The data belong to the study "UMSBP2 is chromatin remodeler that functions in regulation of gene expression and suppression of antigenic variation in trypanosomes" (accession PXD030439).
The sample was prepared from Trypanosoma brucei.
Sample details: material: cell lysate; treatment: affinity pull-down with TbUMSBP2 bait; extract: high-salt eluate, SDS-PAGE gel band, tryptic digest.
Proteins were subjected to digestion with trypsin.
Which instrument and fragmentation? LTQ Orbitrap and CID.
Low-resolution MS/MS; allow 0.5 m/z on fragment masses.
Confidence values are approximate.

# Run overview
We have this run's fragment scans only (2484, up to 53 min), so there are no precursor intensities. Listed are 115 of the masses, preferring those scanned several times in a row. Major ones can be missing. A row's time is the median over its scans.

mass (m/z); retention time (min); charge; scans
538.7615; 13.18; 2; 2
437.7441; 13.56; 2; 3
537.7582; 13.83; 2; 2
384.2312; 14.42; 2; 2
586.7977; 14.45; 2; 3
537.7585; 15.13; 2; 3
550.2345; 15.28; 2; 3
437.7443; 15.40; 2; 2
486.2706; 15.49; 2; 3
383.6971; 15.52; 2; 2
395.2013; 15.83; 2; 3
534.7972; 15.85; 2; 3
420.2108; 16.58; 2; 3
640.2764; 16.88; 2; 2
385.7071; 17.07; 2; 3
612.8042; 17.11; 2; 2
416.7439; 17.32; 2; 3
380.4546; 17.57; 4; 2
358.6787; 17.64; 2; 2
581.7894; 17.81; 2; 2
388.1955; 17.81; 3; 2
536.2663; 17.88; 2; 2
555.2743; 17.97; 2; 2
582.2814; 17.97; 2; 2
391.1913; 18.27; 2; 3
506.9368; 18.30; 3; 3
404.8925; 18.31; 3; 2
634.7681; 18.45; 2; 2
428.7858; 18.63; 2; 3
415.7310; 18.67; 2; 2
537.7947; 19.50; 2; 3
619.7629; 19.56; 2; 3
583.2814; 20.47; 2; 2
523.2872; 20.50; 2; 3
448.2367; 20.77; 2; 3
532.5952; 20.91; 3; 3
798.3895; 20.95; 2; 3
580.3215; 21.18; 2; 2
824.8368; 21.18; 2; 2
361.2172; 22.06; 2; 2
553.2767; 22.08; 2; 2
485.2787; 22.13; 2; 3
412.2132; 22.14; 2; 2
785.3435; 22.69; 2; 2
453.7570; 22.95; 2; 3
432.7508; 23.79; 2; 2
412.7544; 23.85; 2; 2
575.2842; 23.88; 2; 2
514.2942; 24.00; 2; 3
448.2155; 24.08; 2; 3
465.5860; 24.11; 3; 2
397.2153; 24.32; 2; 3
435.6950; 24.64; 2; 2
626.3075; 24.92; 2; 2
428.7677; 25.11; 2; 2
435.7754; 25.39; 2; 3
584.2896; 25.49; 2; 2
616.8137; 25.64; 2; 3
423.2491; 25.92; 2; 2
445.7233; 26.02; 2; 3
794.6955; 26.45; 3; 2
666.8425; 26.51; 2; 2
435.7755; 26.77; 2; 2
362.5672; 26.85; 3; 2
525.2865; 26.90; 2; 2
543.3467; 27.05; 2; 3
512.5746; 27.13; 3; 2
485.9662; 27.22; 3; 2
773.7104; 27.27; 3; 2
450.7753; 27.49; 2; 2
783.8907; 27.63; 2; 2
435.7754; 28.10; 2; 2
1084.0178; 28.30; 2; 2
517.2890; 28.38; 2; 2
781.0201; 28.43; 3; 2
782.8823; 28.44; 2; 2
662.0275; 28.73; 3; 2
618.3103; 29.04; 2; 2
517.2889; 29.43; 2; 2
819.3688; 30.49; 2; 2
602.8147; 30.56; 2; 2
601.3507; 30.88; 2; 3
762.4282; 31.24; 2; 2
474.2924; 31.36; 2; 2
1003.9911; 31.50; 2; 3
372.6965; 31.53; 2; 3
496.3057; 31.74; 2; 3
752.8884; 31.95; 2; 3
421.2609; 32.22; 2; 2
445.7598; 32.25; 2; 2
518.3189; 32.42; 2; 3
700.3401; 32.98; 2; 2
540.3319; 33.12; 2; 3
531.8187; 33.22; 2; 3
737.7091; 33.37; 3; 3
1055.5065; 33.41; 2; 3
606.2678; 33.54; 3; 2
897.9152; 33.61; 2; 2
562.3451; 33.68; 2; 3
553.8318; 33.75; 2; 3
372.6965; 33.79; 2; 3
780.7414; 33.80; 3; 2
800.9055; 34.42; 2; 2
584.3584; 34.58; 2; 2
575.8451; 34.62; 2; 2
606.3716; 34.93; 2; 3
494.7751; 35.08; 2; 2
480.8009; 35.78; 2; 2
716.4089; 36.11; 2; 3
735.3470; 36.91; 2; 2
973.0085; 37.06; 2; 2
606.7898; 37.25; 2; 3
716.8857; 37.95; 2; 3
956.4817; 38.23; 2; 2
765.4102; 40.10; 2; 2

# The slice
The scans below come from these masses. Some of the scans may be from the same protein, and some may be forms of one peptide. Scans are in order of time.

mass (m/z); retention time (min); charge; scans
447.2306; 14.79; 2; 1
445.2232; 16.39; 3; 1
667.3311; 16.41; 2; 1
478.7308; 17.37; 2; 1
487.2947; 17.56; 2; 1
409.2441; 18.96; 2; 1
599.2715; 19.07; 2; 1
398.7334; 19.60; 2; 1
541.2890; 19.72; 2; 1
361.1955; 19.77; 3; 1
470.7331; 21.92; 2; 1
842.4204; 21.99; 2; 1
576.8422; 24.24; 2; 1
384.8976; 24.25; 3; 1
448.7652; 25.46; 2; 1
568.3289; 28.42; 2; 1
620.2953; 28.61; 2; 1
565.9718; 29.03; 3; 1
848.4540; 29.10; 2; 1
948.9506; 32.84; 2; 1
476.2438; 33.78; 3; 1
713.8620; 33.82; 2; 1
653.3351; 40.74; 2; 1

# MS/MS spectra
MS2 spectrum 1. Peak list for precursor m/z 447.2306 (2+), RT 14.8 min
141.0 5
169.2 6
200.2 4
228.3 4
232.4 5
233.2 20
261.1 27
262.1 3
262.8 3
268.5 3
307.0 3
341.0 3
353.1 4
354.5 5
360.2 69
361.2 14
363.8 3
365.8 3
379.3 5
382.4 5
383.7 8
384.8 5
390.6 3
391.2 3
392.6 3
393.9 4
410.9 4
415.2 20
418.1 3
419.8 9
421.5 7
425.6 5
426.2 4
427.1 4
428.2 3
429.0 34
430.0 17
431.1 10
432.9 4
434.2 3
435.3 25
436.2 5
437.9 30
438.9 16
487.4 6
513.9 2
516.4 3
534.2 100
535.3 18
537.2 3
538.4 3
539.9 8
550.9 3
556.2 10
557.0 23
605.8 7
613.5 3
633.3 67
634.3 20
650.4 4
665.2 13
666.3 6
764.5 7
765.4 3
Fragment assignments:
a2: 233.2
b2: 261.1
y3 or b3: 360.2
y5: 534.2
y5 iso1: 535.3
y6: 633.3
y6 iso1: 634.3
Top candidate: M(+15.99)LVSSQGR
Conf.: probable, 85%

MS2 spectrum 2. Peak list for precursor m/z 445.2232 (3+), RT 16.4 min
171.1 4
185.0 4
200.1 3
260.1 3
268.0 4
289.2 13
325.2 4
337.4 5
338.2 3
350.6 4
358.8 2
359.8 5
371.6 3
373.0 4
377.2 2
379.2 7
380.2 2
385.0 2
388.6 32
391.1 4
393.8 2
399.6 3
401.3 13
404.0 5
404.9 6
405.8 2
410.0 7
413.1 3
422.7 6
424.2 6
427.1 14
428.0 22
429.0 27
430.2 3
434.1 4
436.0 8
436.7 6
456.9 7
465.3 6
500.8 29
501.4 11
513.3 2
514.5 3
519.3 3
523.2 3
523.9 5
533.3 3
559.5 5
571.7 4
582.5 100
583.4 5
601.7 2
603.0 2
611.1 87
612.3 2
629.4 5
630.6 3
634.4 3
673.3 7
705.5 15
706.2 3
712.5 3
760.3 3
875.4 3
Fragment assignments:
b2: 171.1
y2: 289.2
y10³⁺: 388.6
y7²⁺: 401.3
y9²⁺: 500.8
y10²⁺: 582.5
y11²⁺: 611.1
y6: 673.3
Top candidate: LGYAQKPGDDNR
Conf.: confident, 99%

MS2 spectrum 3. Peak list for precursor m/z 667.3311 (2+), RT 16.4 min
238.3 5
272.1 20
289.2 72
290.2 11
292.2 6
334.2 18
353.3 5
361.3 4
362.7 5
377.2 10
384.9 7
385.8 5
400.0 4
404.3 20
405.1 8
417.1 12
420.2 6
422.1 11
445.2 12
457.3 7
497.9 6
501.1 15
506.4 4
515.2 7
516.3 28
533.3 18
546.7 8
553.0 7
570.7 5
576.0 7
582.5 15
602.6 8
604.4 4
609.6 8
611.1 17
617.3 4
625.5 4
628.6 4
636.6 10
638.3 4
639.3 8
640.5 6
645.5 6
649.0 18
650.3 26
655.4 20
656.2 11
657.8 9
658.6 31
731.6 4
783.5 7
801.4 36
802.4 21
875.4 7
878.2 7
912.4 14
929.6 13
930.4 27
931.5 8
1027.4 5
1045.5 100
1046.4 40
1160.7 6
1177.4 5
The same neutral mass as scan 2, at another charge and at about the same time. The peaks in common include that scan's y2, y10²⁺ and y11²⁺.
Fragment assignments:
y2-NH3: 272.1
y2: 289.2
b3: 334.2
a4: 377.2
y3: 404.3
b5-NH3: 516.3
b5: 533.3
y10²⁺: 582.5
y11²⁺: 611.1
y6-H2O: 655.4
y6-H2O iso1: 656.2
precursor-H2O²⁺: 658.6
y7-H2O: 783.5
y7: 801.4
y7 iso1: 802.4
y8-NH3 or b9-H2O: 912.4
y8: 929.6
b9: 930.4
b9 iso1: 931.5
b10-H2O: 1027.4
b10: 1045.5
b10 iso1: 1046.4
Top candidate: LGYAQKPGDDNR
Conf.: confident, 99%

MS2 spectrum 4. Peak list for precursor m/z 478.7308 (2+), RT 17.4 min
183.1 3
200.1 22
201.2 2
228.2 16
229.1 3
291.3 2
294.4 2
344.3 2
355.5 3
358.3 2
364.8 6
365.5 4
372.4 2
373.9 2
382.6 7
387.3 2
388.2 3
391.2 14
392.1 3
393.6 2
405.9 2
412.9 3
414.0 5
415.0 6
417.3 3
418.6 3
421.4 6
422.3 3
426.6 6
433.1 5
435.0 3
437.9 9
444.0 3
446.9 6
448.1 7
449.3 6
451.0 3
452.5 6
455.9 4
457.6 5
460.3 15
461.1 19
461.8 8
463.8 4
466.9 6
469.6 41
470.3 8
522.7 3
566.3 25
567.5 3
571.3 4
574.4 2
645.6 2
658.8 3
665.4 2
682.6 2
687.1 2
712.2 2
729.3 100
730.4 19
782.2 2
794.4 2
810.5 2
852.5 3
Fragment assignments:
a2: 200.1
b2: 228.2
b3: 391.2
b3 iso1: 392.1
b4-H2O: 460.3
precursor-H2O²⁺: 469.6
y5: 566.3
y5 iso1: 567.5
y6: 729.3
y6 iso1: 730.4
Top candidate: NLYSNAM(+15.99)K
Conf.: confident, 99%

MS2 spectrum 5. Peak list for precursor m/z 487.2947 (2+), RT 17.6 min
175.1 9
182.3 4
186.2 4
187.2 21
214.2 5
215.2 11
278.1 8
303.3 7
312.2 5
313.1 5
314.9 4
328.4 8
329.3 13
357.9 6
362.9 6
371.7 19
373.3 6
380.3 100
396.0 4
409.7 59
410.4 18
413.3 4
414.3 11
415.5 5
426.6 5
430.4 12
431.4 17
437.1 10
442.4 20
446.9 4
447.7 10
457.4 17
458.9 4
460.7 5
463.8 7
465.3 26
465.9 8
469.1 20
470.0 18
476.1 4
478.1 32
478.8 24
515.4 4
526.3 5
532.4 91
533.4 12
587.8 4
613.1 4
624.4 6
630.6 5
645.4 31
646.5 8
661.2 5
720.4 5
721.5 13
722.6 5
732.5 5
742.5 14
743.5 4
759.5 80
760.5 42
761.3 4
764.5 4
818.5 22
Fragment assignments:
y1: 175.1
a2: 187.2
b2: 215.2
y2: 303.3
b3-NH3: 312.2
b3: 329.3
y6²⁺: 380.3
y3-H2O: 413.3
y3-NH3 or a4: 414.3
y3: 431.4
y7²⁺: 437.1
b4: 442.4
precursor-H2O²⁺: 478.1
b5-NH3: 526.3
y4: 532.4
y4 iso1: 533.4
y5: 645.4
y5 iso1: 646.5
y6-NH3: 742.5
y6-NH3 iso1: 743.5
y6: 759.5
y6 iso1: 760.5
Top candidate: TLNITQKR
Conf.: confident, 99%

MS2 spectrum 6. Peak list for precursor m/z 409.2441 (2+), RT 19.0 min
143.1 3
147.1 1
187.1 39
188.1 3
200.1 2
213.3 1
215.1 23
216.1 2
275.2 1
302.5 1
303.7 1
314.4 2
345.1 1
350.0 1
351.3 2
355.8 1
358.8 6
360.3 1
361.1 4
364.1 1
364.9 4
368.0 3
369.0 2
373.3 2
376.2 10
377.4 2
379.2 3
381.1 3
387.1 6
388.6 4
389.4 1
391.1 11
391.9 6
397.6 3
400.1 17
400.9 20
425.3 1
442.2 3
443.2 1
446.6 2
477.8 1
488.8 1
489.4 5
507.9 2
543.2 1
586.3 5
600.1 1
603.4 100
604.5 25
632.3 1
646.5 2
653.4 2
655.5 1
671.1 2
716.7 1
Relative to scan 5, this peptide measures about 156.10 Da lighter. The peaks in common include that scan's b2 and b4. Moved by the same mass, divided by the ion's charge: scan 5's y4 to 376.2 (y3 here), y5 to 489.4 (y4 here), y6 to 603.4 (y5 here), y7²⁺ to 358.8 (y6²⁺ here).
Fragment assignments:
a2: 187.1
b2: 215.1
y6²⁺: 358.8
y3: 376.2
precursor-H2O²⁺: 400.1
b4: 442.2
b4 iso1: 443.2
y4: 489.4
y5-NH3: 586.3
y5: 603.4
y5 iso1: 604.5
Top candidate: TLNITQK
Conf.: confident, 99%

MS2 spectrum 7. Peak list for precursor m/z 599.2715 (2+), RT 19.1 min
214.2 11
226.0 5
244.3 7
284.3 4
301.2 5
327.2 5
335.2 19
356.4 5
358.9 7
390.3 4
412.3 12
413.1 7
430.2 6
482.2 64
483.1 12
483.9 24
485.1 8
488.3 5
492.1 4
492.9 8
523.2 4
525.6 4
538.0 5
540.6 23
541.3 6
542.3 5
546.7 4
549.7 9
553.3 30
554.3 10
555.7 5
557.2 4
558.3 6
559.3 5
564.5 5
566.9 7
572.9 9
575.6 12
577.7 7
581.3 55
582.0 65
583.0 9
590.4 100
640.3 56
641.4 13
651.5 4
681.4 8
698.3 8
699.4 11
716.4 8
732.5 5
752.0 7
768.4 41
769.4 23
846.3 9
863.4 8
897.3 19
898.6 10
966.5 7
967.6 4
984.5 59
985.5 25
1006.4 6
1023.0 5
Fragment assignments:
b2: 214.2
b3: 301.2
y2: 335.2
b4-H2O: 412.3
b4: 430.2
y3: 482.2
y3 iso1: 483.1
y8-H2O²⁺: 483.9
y8²⁺: 492.9
y9²⁺: 549.7
y4: 553.3
y4 iso1: 554.3
b5: 558.3
precursor-H2O²⁺: 590.4
y5: 640.3
y5 iso1: 641.4
b7-H2O: 698.3
b7: 716.4
y6: 768.4
y6 iso1: 769.4
b8: 863.4
y7: 897.3
y8-H2O: 966.5
y8-H2O iso1: 967.6
y8: 984.5
y8 iso1: 985.5
b9-NH3: 1006.4
Top candidate: VNSEQSAFC(+57.02)R
Conf.: confident, 99%

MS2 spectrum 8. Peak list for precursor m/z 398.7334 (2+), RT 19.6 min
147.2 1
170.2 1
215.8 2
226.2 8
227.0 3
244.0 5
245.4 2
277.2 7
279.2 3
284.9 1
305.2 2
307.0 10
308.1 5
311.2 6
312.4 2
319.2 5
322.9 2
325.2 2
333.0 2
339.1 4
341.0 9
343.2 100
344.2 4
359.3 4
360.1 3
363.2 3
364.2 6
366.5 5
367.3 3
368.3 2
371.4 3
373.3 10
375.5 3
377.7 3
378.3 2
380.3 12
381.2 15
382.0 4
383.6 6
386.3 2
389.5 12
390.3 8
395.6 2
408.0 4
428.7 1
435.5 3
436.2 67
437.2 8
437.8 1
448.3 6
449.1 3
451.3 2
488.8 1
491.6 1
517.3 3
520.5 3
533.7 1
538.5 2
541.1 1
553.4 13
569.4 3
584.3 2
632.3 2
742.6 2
Fragment assignments:
b2: 244.0
b3: 341.0
y3: 343.2
precursor-H2O²⁺: 389.5
b4-H2O: 436.2
y5: 553.4
Top candidate: ENPIPVK
Conf.: likely, 70%

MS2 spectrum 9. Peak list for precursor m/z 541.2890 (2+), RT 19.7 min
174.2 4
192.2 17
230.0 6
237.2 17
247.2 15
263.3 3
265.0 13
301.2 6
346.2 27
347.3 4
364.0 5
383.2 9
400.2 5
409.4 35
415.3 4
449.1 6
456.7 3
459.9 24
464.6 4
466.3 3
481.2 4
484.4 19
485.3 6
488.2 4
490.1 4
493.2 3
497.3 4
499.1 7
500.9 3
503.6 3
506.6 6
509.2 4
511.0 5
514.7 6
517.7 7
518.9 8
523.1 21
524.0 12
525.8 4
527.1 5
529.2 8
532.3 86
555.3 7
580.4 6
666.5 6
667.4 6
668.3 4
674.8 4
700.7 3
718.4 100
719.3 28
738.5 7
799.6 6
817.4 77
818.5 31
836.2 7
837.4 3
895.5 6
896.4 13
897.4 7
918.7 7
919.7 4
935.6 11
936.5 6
Fragment assignments:
a2: 237.2
b2-H2O: 247.2
b2: 265.0
b3-H2O: 346.2
y3: 383.2
y7²⁺: 409.4
y8²⁺: 459.9
y4-H2O: 466.3
y4: 484.4
y4 iso1: 485.3
b4-H2O: 509.2
b4: 527.1
precursor-H2O²⁺: 532.3
y5: 555.3
b5-H2O: 580.4
y6: 718.4
y6 iso1: 719.3
y7: 817.4
y7 iso1: 818.5
b8: 935.6
b8 iso1: 936.5
Top candidate: YTVYATHVK
Conf.: confident, 99%

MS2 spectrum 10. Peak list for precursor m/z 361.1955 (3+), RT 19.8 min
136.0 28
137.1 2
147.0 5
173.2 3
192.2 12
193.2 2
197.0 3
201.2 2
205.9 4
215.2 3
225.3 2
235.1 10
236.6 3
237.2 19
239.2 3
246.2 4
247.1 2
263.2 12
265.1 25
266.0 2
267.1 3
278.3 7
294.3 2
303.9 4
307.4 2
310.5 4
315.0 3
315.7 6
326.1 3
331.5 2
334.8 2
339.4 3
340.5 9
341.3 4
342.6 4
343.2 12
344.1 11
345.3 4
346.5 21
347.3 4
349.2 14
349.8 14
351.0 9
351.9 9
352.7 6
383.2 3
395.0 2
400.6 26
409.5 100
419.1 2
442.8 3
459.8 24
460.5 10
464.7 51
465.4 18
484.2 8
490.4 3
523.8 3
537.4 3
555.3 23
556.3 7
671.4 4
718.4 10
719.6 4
The same neutral mass as scan 9, at another charge and at about the same time. Shared peaks include that scan's b2, y3, y4, y5, y6 and y7²⁺.
Fragment assignments:
immonium Y: 136.0
y1: 147.0
y3²⁺: 192.2
a2: 237.2
y2: 246.2
b2: 265.1
y5²⁺: 278.3
y3: 383.2
y7²⁺: 409.5
y4: 484.2
y5: 555.3
y5 iso1: 556.3
y6: 718.4
y6 iso1: 719.6
Top candidate: YTVYATHVK
Conf.: confident, 99%

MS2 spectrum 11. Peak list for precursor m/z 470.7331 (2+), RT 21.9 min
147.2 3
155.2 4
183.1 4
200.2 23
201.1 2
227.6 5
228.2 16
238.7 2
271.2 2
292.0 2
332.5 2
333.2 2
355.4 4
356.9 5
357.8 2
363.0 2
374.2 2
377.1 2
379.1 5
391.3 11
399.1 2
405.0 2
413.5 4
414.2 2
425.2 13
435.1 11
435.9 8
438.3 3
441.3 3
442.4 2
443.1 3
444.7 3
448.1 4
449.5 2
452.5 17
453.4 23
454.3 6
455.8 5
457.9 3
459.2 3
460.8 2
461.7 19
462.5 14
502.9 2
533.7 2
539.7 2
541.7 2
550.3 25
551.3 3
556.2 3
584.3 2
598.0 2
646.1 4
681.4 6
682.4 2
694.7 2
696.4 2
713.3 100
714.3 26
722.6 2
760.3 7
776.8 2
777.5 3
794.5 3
Compared with scan 4, the neutral mass is about 16.00 Da lighter. Shared peaks include that scan's b2 and b3. Moved by the same mass: scan 4's y5 to 550.3, y6 to 713.3.
Fragment assignments:
y1: 147.2
a2: 200.2
b2: 228.2
b3-NH3: 374.2
b3: 391.3
precursor-H2O²⁺: 461.7
y5: 550.3
y5 iso1: 551.3
y6: 713.3
y6 iso1: 714.3
b7-NH3: 777.5
b7: 794.5
Top candidate: NLYSNAMK
Conf.: probable, 90%

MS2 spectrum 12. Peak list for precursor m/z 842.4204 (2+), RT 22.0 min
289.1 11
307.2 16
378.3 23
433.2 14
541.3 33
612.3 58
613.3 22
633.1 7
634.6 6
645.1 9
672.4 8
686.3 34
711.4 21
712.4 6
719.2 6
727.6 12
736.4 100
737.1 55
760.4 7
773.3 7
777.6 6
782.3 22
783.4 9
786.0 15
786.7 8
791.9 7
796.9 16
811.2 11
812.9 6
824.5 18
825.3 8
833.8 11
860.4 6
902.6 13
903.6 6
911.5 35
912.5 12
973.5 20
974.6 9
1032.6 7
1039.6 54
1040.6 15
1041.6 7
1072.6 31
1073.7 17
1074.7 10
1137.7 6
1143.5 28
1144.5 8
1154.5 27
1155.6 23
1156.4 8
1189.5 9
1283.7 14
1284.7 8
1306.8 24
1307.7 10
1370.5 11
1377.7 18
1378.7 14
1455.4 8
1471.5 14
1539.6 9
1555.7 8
Fragment assignments:
y2-H2O: 289.1
y2: 307.2
y3: 378.3
y4: 541.3
y5: 612.3
y5 iso1: 613.3
b6 or b12-H2O²⁺: 645.1
y12²⁺: 686.3
y6: 711.4
y6 iso1: 712.4
y13-H2O²⁺: 727.6
y13²⁺: 736.4
b7: 773.3
y7: 782.3
y7 iso1: 783.4
y14²⁺: 786.0
b8: 902.6
b8 iso1: 903.6
y8: 911.5
y8 iso1: 912.5
b9: 973.5
b9 iso1: 974.6
y9: 1039.6
y9 iso1: 1040.6
b10: 1072.6
b10 iso1: 1073.7
y10-NH3: 1137.7
b11: 1143.5
b11 iso1: 1144.5
y10: 1154.5
y10 iso1: 1155.6
y11: 1283.7
y11 iso1: 1284.7
b12: 1306.8
b12 iso1: 1307.7
y12: 1370.5
b13: 1377.7
b13 iso1: 1378.7
y13: 1471.5
Top candidate: LVTSEDKEAVAYAC(+57.02)K
Conf.: confident, 99%

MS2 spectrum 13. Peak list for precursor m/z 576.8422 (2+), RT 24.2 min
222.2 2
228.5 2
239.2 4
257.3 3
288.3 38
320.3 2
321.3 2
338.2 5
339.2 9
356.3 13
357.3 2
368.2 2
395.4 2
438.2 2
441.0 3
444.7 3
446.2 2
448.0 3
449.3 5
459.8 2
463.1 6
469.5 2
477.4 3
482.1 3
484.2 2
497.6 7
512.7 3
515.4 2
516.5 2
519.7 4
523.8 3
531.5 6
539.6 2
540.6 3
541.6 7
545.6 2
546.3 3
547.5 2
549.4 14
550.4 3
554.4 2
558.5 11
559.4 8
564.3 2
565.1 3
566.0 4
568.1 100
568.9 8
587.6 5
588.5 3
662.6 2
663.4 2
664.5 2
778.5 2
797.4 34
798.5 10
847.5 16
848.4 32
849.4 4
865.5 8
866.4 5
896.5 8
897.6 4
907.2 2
Fragment assignments:
b2-H2O: 239.2
b2: 257.3
y2: 288.3
b3-H2O: 338.2
b3-NH3: 339.2
b3: 356.3
b3 iso1: 357.3
b5-NH3: 549.4
b5-NH3 iso1: 550.4
precursor-H2O²⁺: 568.1
y7: 797.4
y7 iso1: 798.5
b8-H2O: 847.5
b8-NH3: 848.4
b8-NH3 iso1: 849.4
b8: 865.5
b8 iso1: 866.4
y8: 896.5
y8 iso1: 897.6
Top candidate: QKVPIPSDLR
Conf.: confident, 99%

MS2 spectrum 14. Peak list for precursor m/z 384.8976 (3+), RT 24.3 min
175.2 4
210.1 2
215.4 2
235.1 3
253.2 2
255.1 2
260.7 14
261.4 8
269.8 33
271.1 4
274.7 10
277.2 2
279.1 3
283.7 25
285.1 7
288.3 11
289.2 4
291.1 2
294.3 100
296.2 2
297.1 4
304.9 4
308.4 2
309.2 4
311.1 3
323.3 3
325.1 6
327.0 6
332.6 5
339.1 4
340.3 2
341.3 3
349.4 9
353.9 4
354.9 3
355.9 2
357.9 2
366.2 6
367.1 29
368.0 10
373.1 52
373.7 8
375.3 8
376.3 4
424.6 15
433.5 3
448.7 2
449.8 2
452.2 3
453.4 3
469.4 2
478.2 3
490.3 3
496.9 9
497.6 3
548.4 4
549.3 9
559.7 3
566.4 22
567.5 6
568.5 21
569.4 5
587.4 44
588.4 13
Fragment assignments:
y1: 175.2
b5-H2O²⁺: 274.7
b5²⁺: 283.7
y2: 288.3
y5²⁺: 294.3
b4: 453.4
y4: 490.3
b5: 566.4
b5 iso1: 567.5
y5: 587.4
y5 iso1: 588.4
Top candidate: QKVPIPSDLR
Conf.: confident, 99%

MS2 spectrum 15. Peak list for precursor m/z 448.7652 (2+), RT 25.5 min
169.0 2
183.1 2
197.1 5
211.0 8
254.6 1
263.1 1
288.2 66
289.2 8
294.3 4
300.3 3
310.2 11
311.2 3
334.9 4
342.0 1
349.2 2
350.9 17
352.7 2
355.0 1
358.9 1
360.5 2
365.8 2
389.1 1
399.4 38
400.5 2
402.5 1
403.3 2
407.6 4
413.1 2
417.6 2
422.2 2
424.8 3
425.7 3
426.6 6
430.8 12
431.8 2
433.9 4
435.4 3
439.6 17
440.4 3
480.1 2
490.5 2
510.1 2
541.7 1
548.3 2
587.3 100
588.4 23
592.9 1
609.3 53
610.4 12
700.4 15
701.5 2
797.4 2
Compared with scan 13, this peptide measures about 256.15 Da lighter. Recurring here: scan 13's y2 and y7. Shifted by that mass: that scan's b8 to 609.3 (b6 here).
Fragment assignments:
b2: 197.1
y2: 288.2
y5²⁺: 294.3
b3: 310.2
y6²⁺: 350.9
y7²⁺: 399.4
precursor-H2O²⁺: 439.6
y5: 587.3
y5 iso1: 588.4
b6: 609.3
b6 iso1: 610.4
y6: 700.4
y6 iso1: 701.5
y7: 797.4
Top candidate: VPIPSDLR
Conf.: confident, 99%

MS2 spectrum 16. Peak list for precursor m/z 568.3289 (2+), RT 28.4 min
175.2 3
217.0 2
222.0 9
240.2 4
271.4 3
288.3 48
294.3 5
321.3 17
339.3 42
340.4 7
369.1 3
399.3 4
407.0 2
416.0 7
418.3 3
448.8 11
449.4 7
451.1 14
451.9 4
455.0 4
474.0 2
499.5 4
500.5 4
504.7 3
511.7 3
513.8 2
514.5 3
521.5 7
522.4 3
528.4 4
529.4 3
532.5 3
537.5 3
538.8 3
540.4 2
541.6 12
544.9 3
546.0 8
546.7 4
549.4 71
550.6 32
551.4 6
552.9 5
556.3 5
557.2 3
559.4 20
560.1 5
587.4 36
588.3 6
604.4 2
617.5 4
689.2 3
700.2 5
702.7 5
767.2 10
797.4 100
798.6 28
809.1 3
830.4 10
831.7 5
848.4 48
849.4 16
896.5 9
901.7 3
Against scan 13, the neutral mass is about 17.03 Da lighter. Shared peaks include scan 13's y2, y7 and y8. Shifted by that mass: that scan's b2 to 240.2, b3 to 339.3, b8 to 848.4.
Fragment assignments:
y1: 175.2
b2-H2O: 222.0
b2: 240.2
y2: 288.3
b3-H2O: 321.3
b3: 339.3
b4-H2O: 418.3
y8²⁺: 448.8
b5: 549.4
b5 iso1: 550.6
precursor-H2O²⁺: 559.4
y5: 587.4
y5 iso1: 588.3
y7: 797.4
y7 iso1: 798.6
b8-H2O: 830.4
b8: 848.4
b8 iso1: 849.4
y8: 896.5
Top candidate: (-17.03)-QKVPIPSDLR
Conf.: confident, 99%

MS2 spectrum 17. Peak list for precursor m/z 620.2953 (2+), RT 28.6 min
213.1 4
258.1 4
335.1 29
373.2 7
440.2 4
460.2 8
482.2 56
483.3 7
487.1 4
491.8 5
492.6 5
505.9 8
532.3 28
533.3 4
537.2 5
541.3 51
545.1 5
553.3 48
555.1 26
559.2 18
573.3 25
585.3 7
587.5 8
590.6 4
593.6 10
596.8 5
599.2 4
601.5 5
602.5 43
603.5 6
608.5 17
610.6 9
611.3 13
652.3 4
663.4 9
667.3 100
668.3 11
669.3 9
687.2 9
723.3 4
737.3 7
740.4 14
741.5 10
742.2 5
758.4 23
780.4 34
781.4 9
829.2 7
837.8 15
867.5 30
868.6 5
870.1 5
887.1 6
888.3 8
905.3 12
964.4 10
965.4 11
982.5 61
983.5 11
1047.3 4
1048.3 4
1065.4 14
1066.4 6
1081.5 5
Fragment assignments:
b3: 258.1
y2: 335.1
b4: 373.2
b5: 460.2
y3: 482.2
y3 iso1: 483.3
y8²⁺: 491.8
y9-H2O²⁺: 532.3
y9²⁺: 541.3
y4: 553.3
b6: 573.3
precursor-H2O²⁺: 611.3
y5: 667.3
y5 iso1: 668.3
b7: 687.2
b8-H2O: 740.4
b8: 758.4
y6: 780.4
y6 iso1: 781.4
y7: 867.5
y7 iso1: 868.6
y8-H2O: 964.4
y8-NH3: 965.4
y8: 982.5
y8 iso1: 983.5
b10: 1065.4
b10 iso1: 1066.4
y9: 1081.5
Top candidate: SAVDSLNAFC(+57.02)R
Conf.: confident, 99%

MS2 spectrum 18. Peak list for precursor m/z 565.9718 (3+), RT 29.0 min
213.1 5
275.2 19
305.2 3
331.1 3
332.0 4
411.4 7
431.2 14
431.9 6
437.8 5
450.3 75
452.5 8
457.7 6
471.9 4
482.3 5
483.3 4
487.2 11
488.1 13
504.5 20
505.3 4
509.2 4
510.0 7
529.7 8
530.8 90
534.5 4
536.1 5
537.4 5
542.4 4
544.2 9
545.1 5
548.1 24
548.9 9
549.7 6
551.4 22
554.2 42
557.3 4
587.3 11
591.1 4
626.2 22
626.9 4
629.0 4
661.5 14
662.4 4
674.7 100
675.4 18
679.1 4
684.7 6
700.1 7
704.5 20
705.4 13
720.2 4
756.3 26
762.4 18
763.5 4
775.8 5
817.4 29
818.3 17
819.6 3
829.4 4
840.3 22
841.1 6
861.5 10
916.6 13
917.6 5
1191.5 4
Fragment assignments:
y2: 275.2
y8²⁺: 431.2
y12³⁺: 450.3
y4: 487.2
y9²⁺: 488.1
y13³⁺: 504.5
y10²⁺: 544.2
y5-NH3: 557.3
y11²⁺: 626.2
y6: 661.5
y6 iso1: 662.4
y12²⁺: 674.7
b6-H2O: 704.5
y13²⁺: 756.3
y7: 762.4
y7 iso1: 763.5
b7-H2O: 817.4
b7-H2O iso1: 818.3
y8: 861.5
b8-H2O: 916.6
b8-H2O iso1: 917.6
Top candidate: QGYPYLIVTSSPDKK
Conf.: confident, 99%

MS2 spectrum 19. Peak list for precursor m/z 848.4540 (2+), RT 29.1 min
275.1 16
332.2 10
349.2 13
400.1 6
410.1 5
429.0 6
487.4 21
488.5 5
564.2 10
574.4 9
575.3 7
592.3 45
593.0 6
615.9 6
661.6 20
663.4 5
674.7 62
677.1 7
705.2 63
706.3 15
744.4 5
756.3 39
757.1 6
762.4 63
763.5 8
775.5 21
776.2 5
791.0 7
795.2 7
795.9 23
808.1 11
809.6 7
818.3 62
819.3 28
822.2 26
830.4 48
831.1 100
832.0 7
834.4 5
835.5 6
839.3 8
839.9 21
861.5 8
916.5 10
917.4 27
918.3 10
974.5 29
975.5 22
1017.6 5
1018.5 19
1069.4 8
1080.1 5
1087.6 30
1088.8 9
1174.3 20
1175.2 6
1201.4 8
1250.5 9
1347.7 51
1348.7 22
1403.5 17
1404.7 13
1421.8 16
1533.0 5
Same neutral mass as scan 18, at another charge and at about the same time. Shared peaks include scan 18's y2, y4, y6, y7, y8, y12²⁺ and y13²⁺.
Fragment assignments:
y2: 275.1
b3-NH3: 332.2
b3: 349.2
b4-NH3: 429.0
y4: 487.4
y4 iso1: 488.5
y5: 574.4
b5-NH3: 592.3
y6: 661.6
y12²⁺: 674.7
b6-NH3: 705.2
b6-NH3 iso1: 706.3
y7-H2O: 744.4
y13²⁺: 756.3
y7: 762.4
y7 iso1: 763.5
b14²⁺ or y14-H2O²⁺: 775.5
b7: 835.5
precursor-H2O²⁺: 839.3
y8: 861.5
b8-H2O: 916.5
b8-NH3: 917.4
b8-NH3 iso1: 918.3
y9: 974.5
y9 iso1: 975.5
b9-H2O: 1017.6
b9-NH3: 1018.5
y10: 1087.6
y10 iso1: 1088.8
y11: 1250.5
y12: 1347.7
y12 iso1: 1348.7
b13-H2O: 1403.5
b13: 1421.8
Top candidate: QGYPYLIVTSSPDKK
Conf.: confident, 99%

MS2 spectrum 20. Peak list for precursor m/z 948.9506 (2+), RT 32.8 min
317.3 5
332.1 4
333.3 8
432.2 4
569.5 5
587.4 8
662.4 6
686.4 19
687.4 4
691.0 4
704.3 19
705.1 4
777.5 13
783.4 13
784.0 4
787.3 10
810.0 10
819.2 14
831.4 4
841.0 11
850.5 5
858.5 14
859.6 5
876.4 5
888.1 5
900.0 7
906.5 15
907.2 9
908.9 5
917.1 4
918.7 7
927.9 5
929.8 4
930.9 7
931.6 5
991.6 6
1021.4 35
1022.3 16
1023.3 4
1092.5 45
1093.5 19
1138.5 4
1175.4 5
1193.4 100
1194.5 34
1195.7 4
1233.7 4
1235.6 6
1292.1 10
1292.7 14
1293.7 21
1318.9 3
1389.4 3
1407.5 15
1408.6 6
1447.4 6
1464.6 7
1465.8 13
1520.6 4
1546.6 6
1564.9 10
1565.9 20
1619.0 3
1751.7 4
Fragment assignments:
b3: 332.1
y2: 333.3
y3: 432.2
b6-H2O: 587.4
y5: 662.4
b7-H2O: 686.4
b7-H2O iso1: 687.4
b7: 704.3
y6: 777.5
y14²⁺: 783.4
b8-H2O: 787.3
y15-H2O²⁺: 810.0
y15²⁺: 819.2
b9-H2O: 858.5
b9-H2O iso1: 859.6
b9: 876.4
y7: 906.5
b10: 991.6
y8: 1021.4
y8 iso1: 1022.3
y9: 1092.5
y9 iso1: 1093.5
y10: 1193.4
y10 iso1: 1194.5
b12: 1235.6
y11: 1292.7
y12: 1407.5
y12 iso1: 1408.6
y13: 1464.6
b14: 1465.8
b15-H2O: 1546.6
b15: 1564.9
y14: 1565.9
Top candidate: FLATGDVTADEDETVWK
Conf.: confident, 99%

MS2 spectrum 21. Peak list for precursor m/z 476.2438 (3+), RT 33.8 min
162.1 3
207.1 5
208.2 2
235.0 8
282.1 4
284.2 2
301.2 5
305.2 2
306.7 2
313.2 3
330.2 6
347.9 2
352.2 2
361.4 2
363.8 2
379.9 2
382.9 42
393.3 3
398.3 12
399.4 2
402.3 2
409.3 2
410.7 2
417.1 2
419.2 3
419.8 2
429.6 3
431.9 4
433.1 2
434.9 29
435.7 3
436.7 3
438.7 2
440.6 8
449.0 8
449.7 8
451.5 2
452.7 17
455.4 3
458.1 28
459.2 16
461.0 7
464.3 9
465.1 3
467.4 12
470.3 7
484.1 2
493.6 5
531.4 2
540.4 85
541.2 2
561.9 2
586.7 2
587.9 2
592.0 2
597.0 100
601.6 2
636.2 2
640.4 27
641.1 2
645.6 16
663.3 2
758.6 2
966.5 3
Fragment assignments:
a2: 207.1
b2: 235.0
y5²⁺: 301.2
y6²⁺: 382.9
y3: 393.3
y10³⁺: 398.3
y7²⁺: 440.6
y4: 464.3
y9²⁺: 540.4
y10²⁺: 597.0
y11²⁺: 640.4
b6: 663.3
y8: 966.5
Top candidate: FSIISDYHAFAR
Conf.: confident, 99%

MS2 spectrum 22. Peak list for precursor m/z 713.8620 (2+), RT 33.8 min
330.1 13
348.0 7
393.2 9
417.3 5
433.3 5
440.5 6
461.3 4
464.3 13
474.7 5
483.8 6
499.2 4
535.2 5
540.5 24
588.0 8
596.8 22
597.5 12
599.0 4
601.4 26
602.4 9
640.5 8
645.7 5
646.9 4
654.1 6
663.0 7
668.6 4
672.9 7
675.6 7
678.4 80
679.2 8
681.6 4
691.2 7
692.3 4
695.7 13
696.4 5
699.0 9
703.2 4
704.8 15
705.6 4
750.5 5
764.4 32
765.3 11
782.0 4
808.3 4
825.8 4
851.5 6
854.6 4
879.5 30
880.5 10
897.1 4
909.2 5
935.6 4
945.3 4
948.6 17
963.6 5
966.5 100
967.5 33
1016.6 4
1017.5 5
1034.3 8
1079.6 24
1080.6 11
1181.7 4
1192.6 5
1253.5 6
The same neutral mass as scan 21, at another charge and at about the same time. Recurring here: scan 21's y3, y4, y8, y9²⁺, y10²⁺ and y11²⁺.
Fragment assignments:
b3-H2O: 330.1
y3: 393.2
a4: 433.3
b4: 461.3
y4: 464.3
y8²⁺: 483.8
y9²⁺: 540.5
y10-H2O²⁺: 588.0
y10²⁺: 596.8
y5: 601.4
y5 iso1: 602.4
y11²⁺: 640.5
precursor-H2O²⁺: 704.8
y6: 764.4
y6 iso1: 765.3
b7-H2O: 808.3
y7: 879.5
y7 iso1: 880.5
b8: 963.6
y8: 966.5
y8 iso1: 967.5
b9-H2O: 1016.6
y9: 1079.6
y9 iso1: 1080.6
b10: 1181.7
y10: 1192.6
Top candidate: FSIISDYHAFAR
Conf.: confident, 99%

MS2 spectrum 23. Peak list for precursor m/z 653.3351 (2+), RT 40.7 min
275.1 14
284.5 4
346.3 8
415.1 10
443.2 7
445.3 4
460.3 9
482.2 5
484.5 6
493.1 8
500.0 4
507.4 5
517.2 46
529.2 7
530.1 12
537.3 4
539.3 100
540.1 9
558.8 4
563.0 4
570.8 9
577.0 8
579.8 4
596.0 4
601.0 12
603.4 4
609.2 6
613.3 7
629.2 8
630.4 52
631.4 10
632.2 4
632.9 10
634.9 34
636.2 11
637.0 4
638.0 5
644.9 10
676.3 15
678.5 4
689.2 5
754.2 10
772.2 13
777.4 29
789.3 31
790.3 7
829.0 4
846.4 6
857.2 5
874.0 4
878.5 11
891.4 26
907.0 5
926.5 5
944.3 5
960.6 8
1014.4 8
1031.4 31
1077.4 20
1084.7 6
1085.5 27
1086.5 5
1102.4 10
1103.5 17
Fragment assignments:
y3: 275.1
y4: 346.3
b3: 415.1
y5-NH3: 443.2
y5: 460.3
y6: 517.2
b4: 529.2
y10²⁺: 539.3
y7-NH3: 613.3
y7: 630.4
y7 iso1: 631.4
b5: 676.3
y8: 777.4
b6: 789.3
b6 iso1: 790.3
b7: 846.4
y9: 891.4
b9-NH3: 1014.4
b9: 1031.4
y10: 1077.4
b10-NH3: 1085.5
b10-NH3 iso1: 1086.5
b10: 1102.4
Top candidate: DLWNFLGNAAGK
Conf.: confident, 99%

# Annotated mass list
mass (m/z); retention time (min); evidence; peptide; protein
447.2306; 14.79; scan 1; M(+15.99)LVSSQGR; Aminopeptidase (Q386F5)
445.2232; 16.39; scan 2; LGYAQKPGDDNR; Aminopeptidase (Q386F5)
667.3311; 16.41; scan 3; LGYAQKPGDDNR; Aminopeptidase (Q386F5)
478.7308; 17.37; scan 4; NLYSNAM(+15.99)K; Aminopeptidase (Q386F5)
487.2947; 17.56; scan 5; TLNITQKR; Aminopeptidase (Q386F5)
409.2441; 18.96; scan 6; TLNITQK; Aminopeptidase (Q386F5)
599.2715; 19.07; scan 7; VNSEQSAFC(+57.02)R; Aminopeptidase (Q386F5)
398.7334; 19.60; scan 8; ENPIPVK (uncertain); Aminopeptidase (Q386F5), if the peptide is right
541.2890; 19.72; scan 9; YTVYATHVK; Aminopeptidase (Q386F5)
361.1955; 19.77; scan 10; YTVYATHVK; Aminopeptidase (Q386F5)
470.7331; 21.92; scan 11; NLYSNAMK; Aminopeptidase (Q386F5)
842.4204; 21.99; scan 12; LVTSEDKEAVAYAC(+57.02)K; Aminopeptidase (Q386F5)
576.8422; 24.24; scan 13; QKVPIPSDLR; Aminopeptidase (Q386F5)
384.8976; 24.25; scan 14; QKVPIPSDLR; Aminopeptidase (Q386F5)
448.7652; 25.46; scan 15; VPIPSDLR; Aminopeptidase (Q386F5)
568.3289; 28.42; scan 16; (-17.03)-QKVPIPSDLR; Aminopeptidase (Q386F5)
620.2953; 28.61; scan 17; SAVDSLNAFC(+57.02)R; Aminopeptidase (Q386F5)
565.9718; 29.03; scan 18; QGYPYLIVTSSPDKK; Aminopeptidase (Q386F5)
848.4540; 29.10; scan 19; QGYPYLIVTSSPDKK; Aminopeptidase (Q386F5)
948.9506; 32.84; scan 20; FLATGDVTADEDETVWK; Aminopeptidase (Q386F5)
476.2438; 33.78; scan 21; FSIISDYHAFAR; Aminopeptidase (Q386F5)
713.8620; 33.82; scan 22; FSIISDYHAFAR; Aminopeptidase (Q386F5)
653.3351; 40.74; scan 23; DLWNFLGNAAGK; Aminopeptidase (Q386F5)

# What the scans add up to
- Scans 1, 2, 3, 4, 5, 6, 7, 9, 10, 11, 12, 13, 14, 15, 16, 17, 18, 19, 20, 21, 22 and 23: 15 peptides of Aminopeptidase (Tb11.02.1070, Q386F5). These scans cover residues 440-451, 464-503, 537-546, 573-584, 621-647, 649-660, 672-686 and 692-710 of its 871 residues. Scan 8 may belong here too.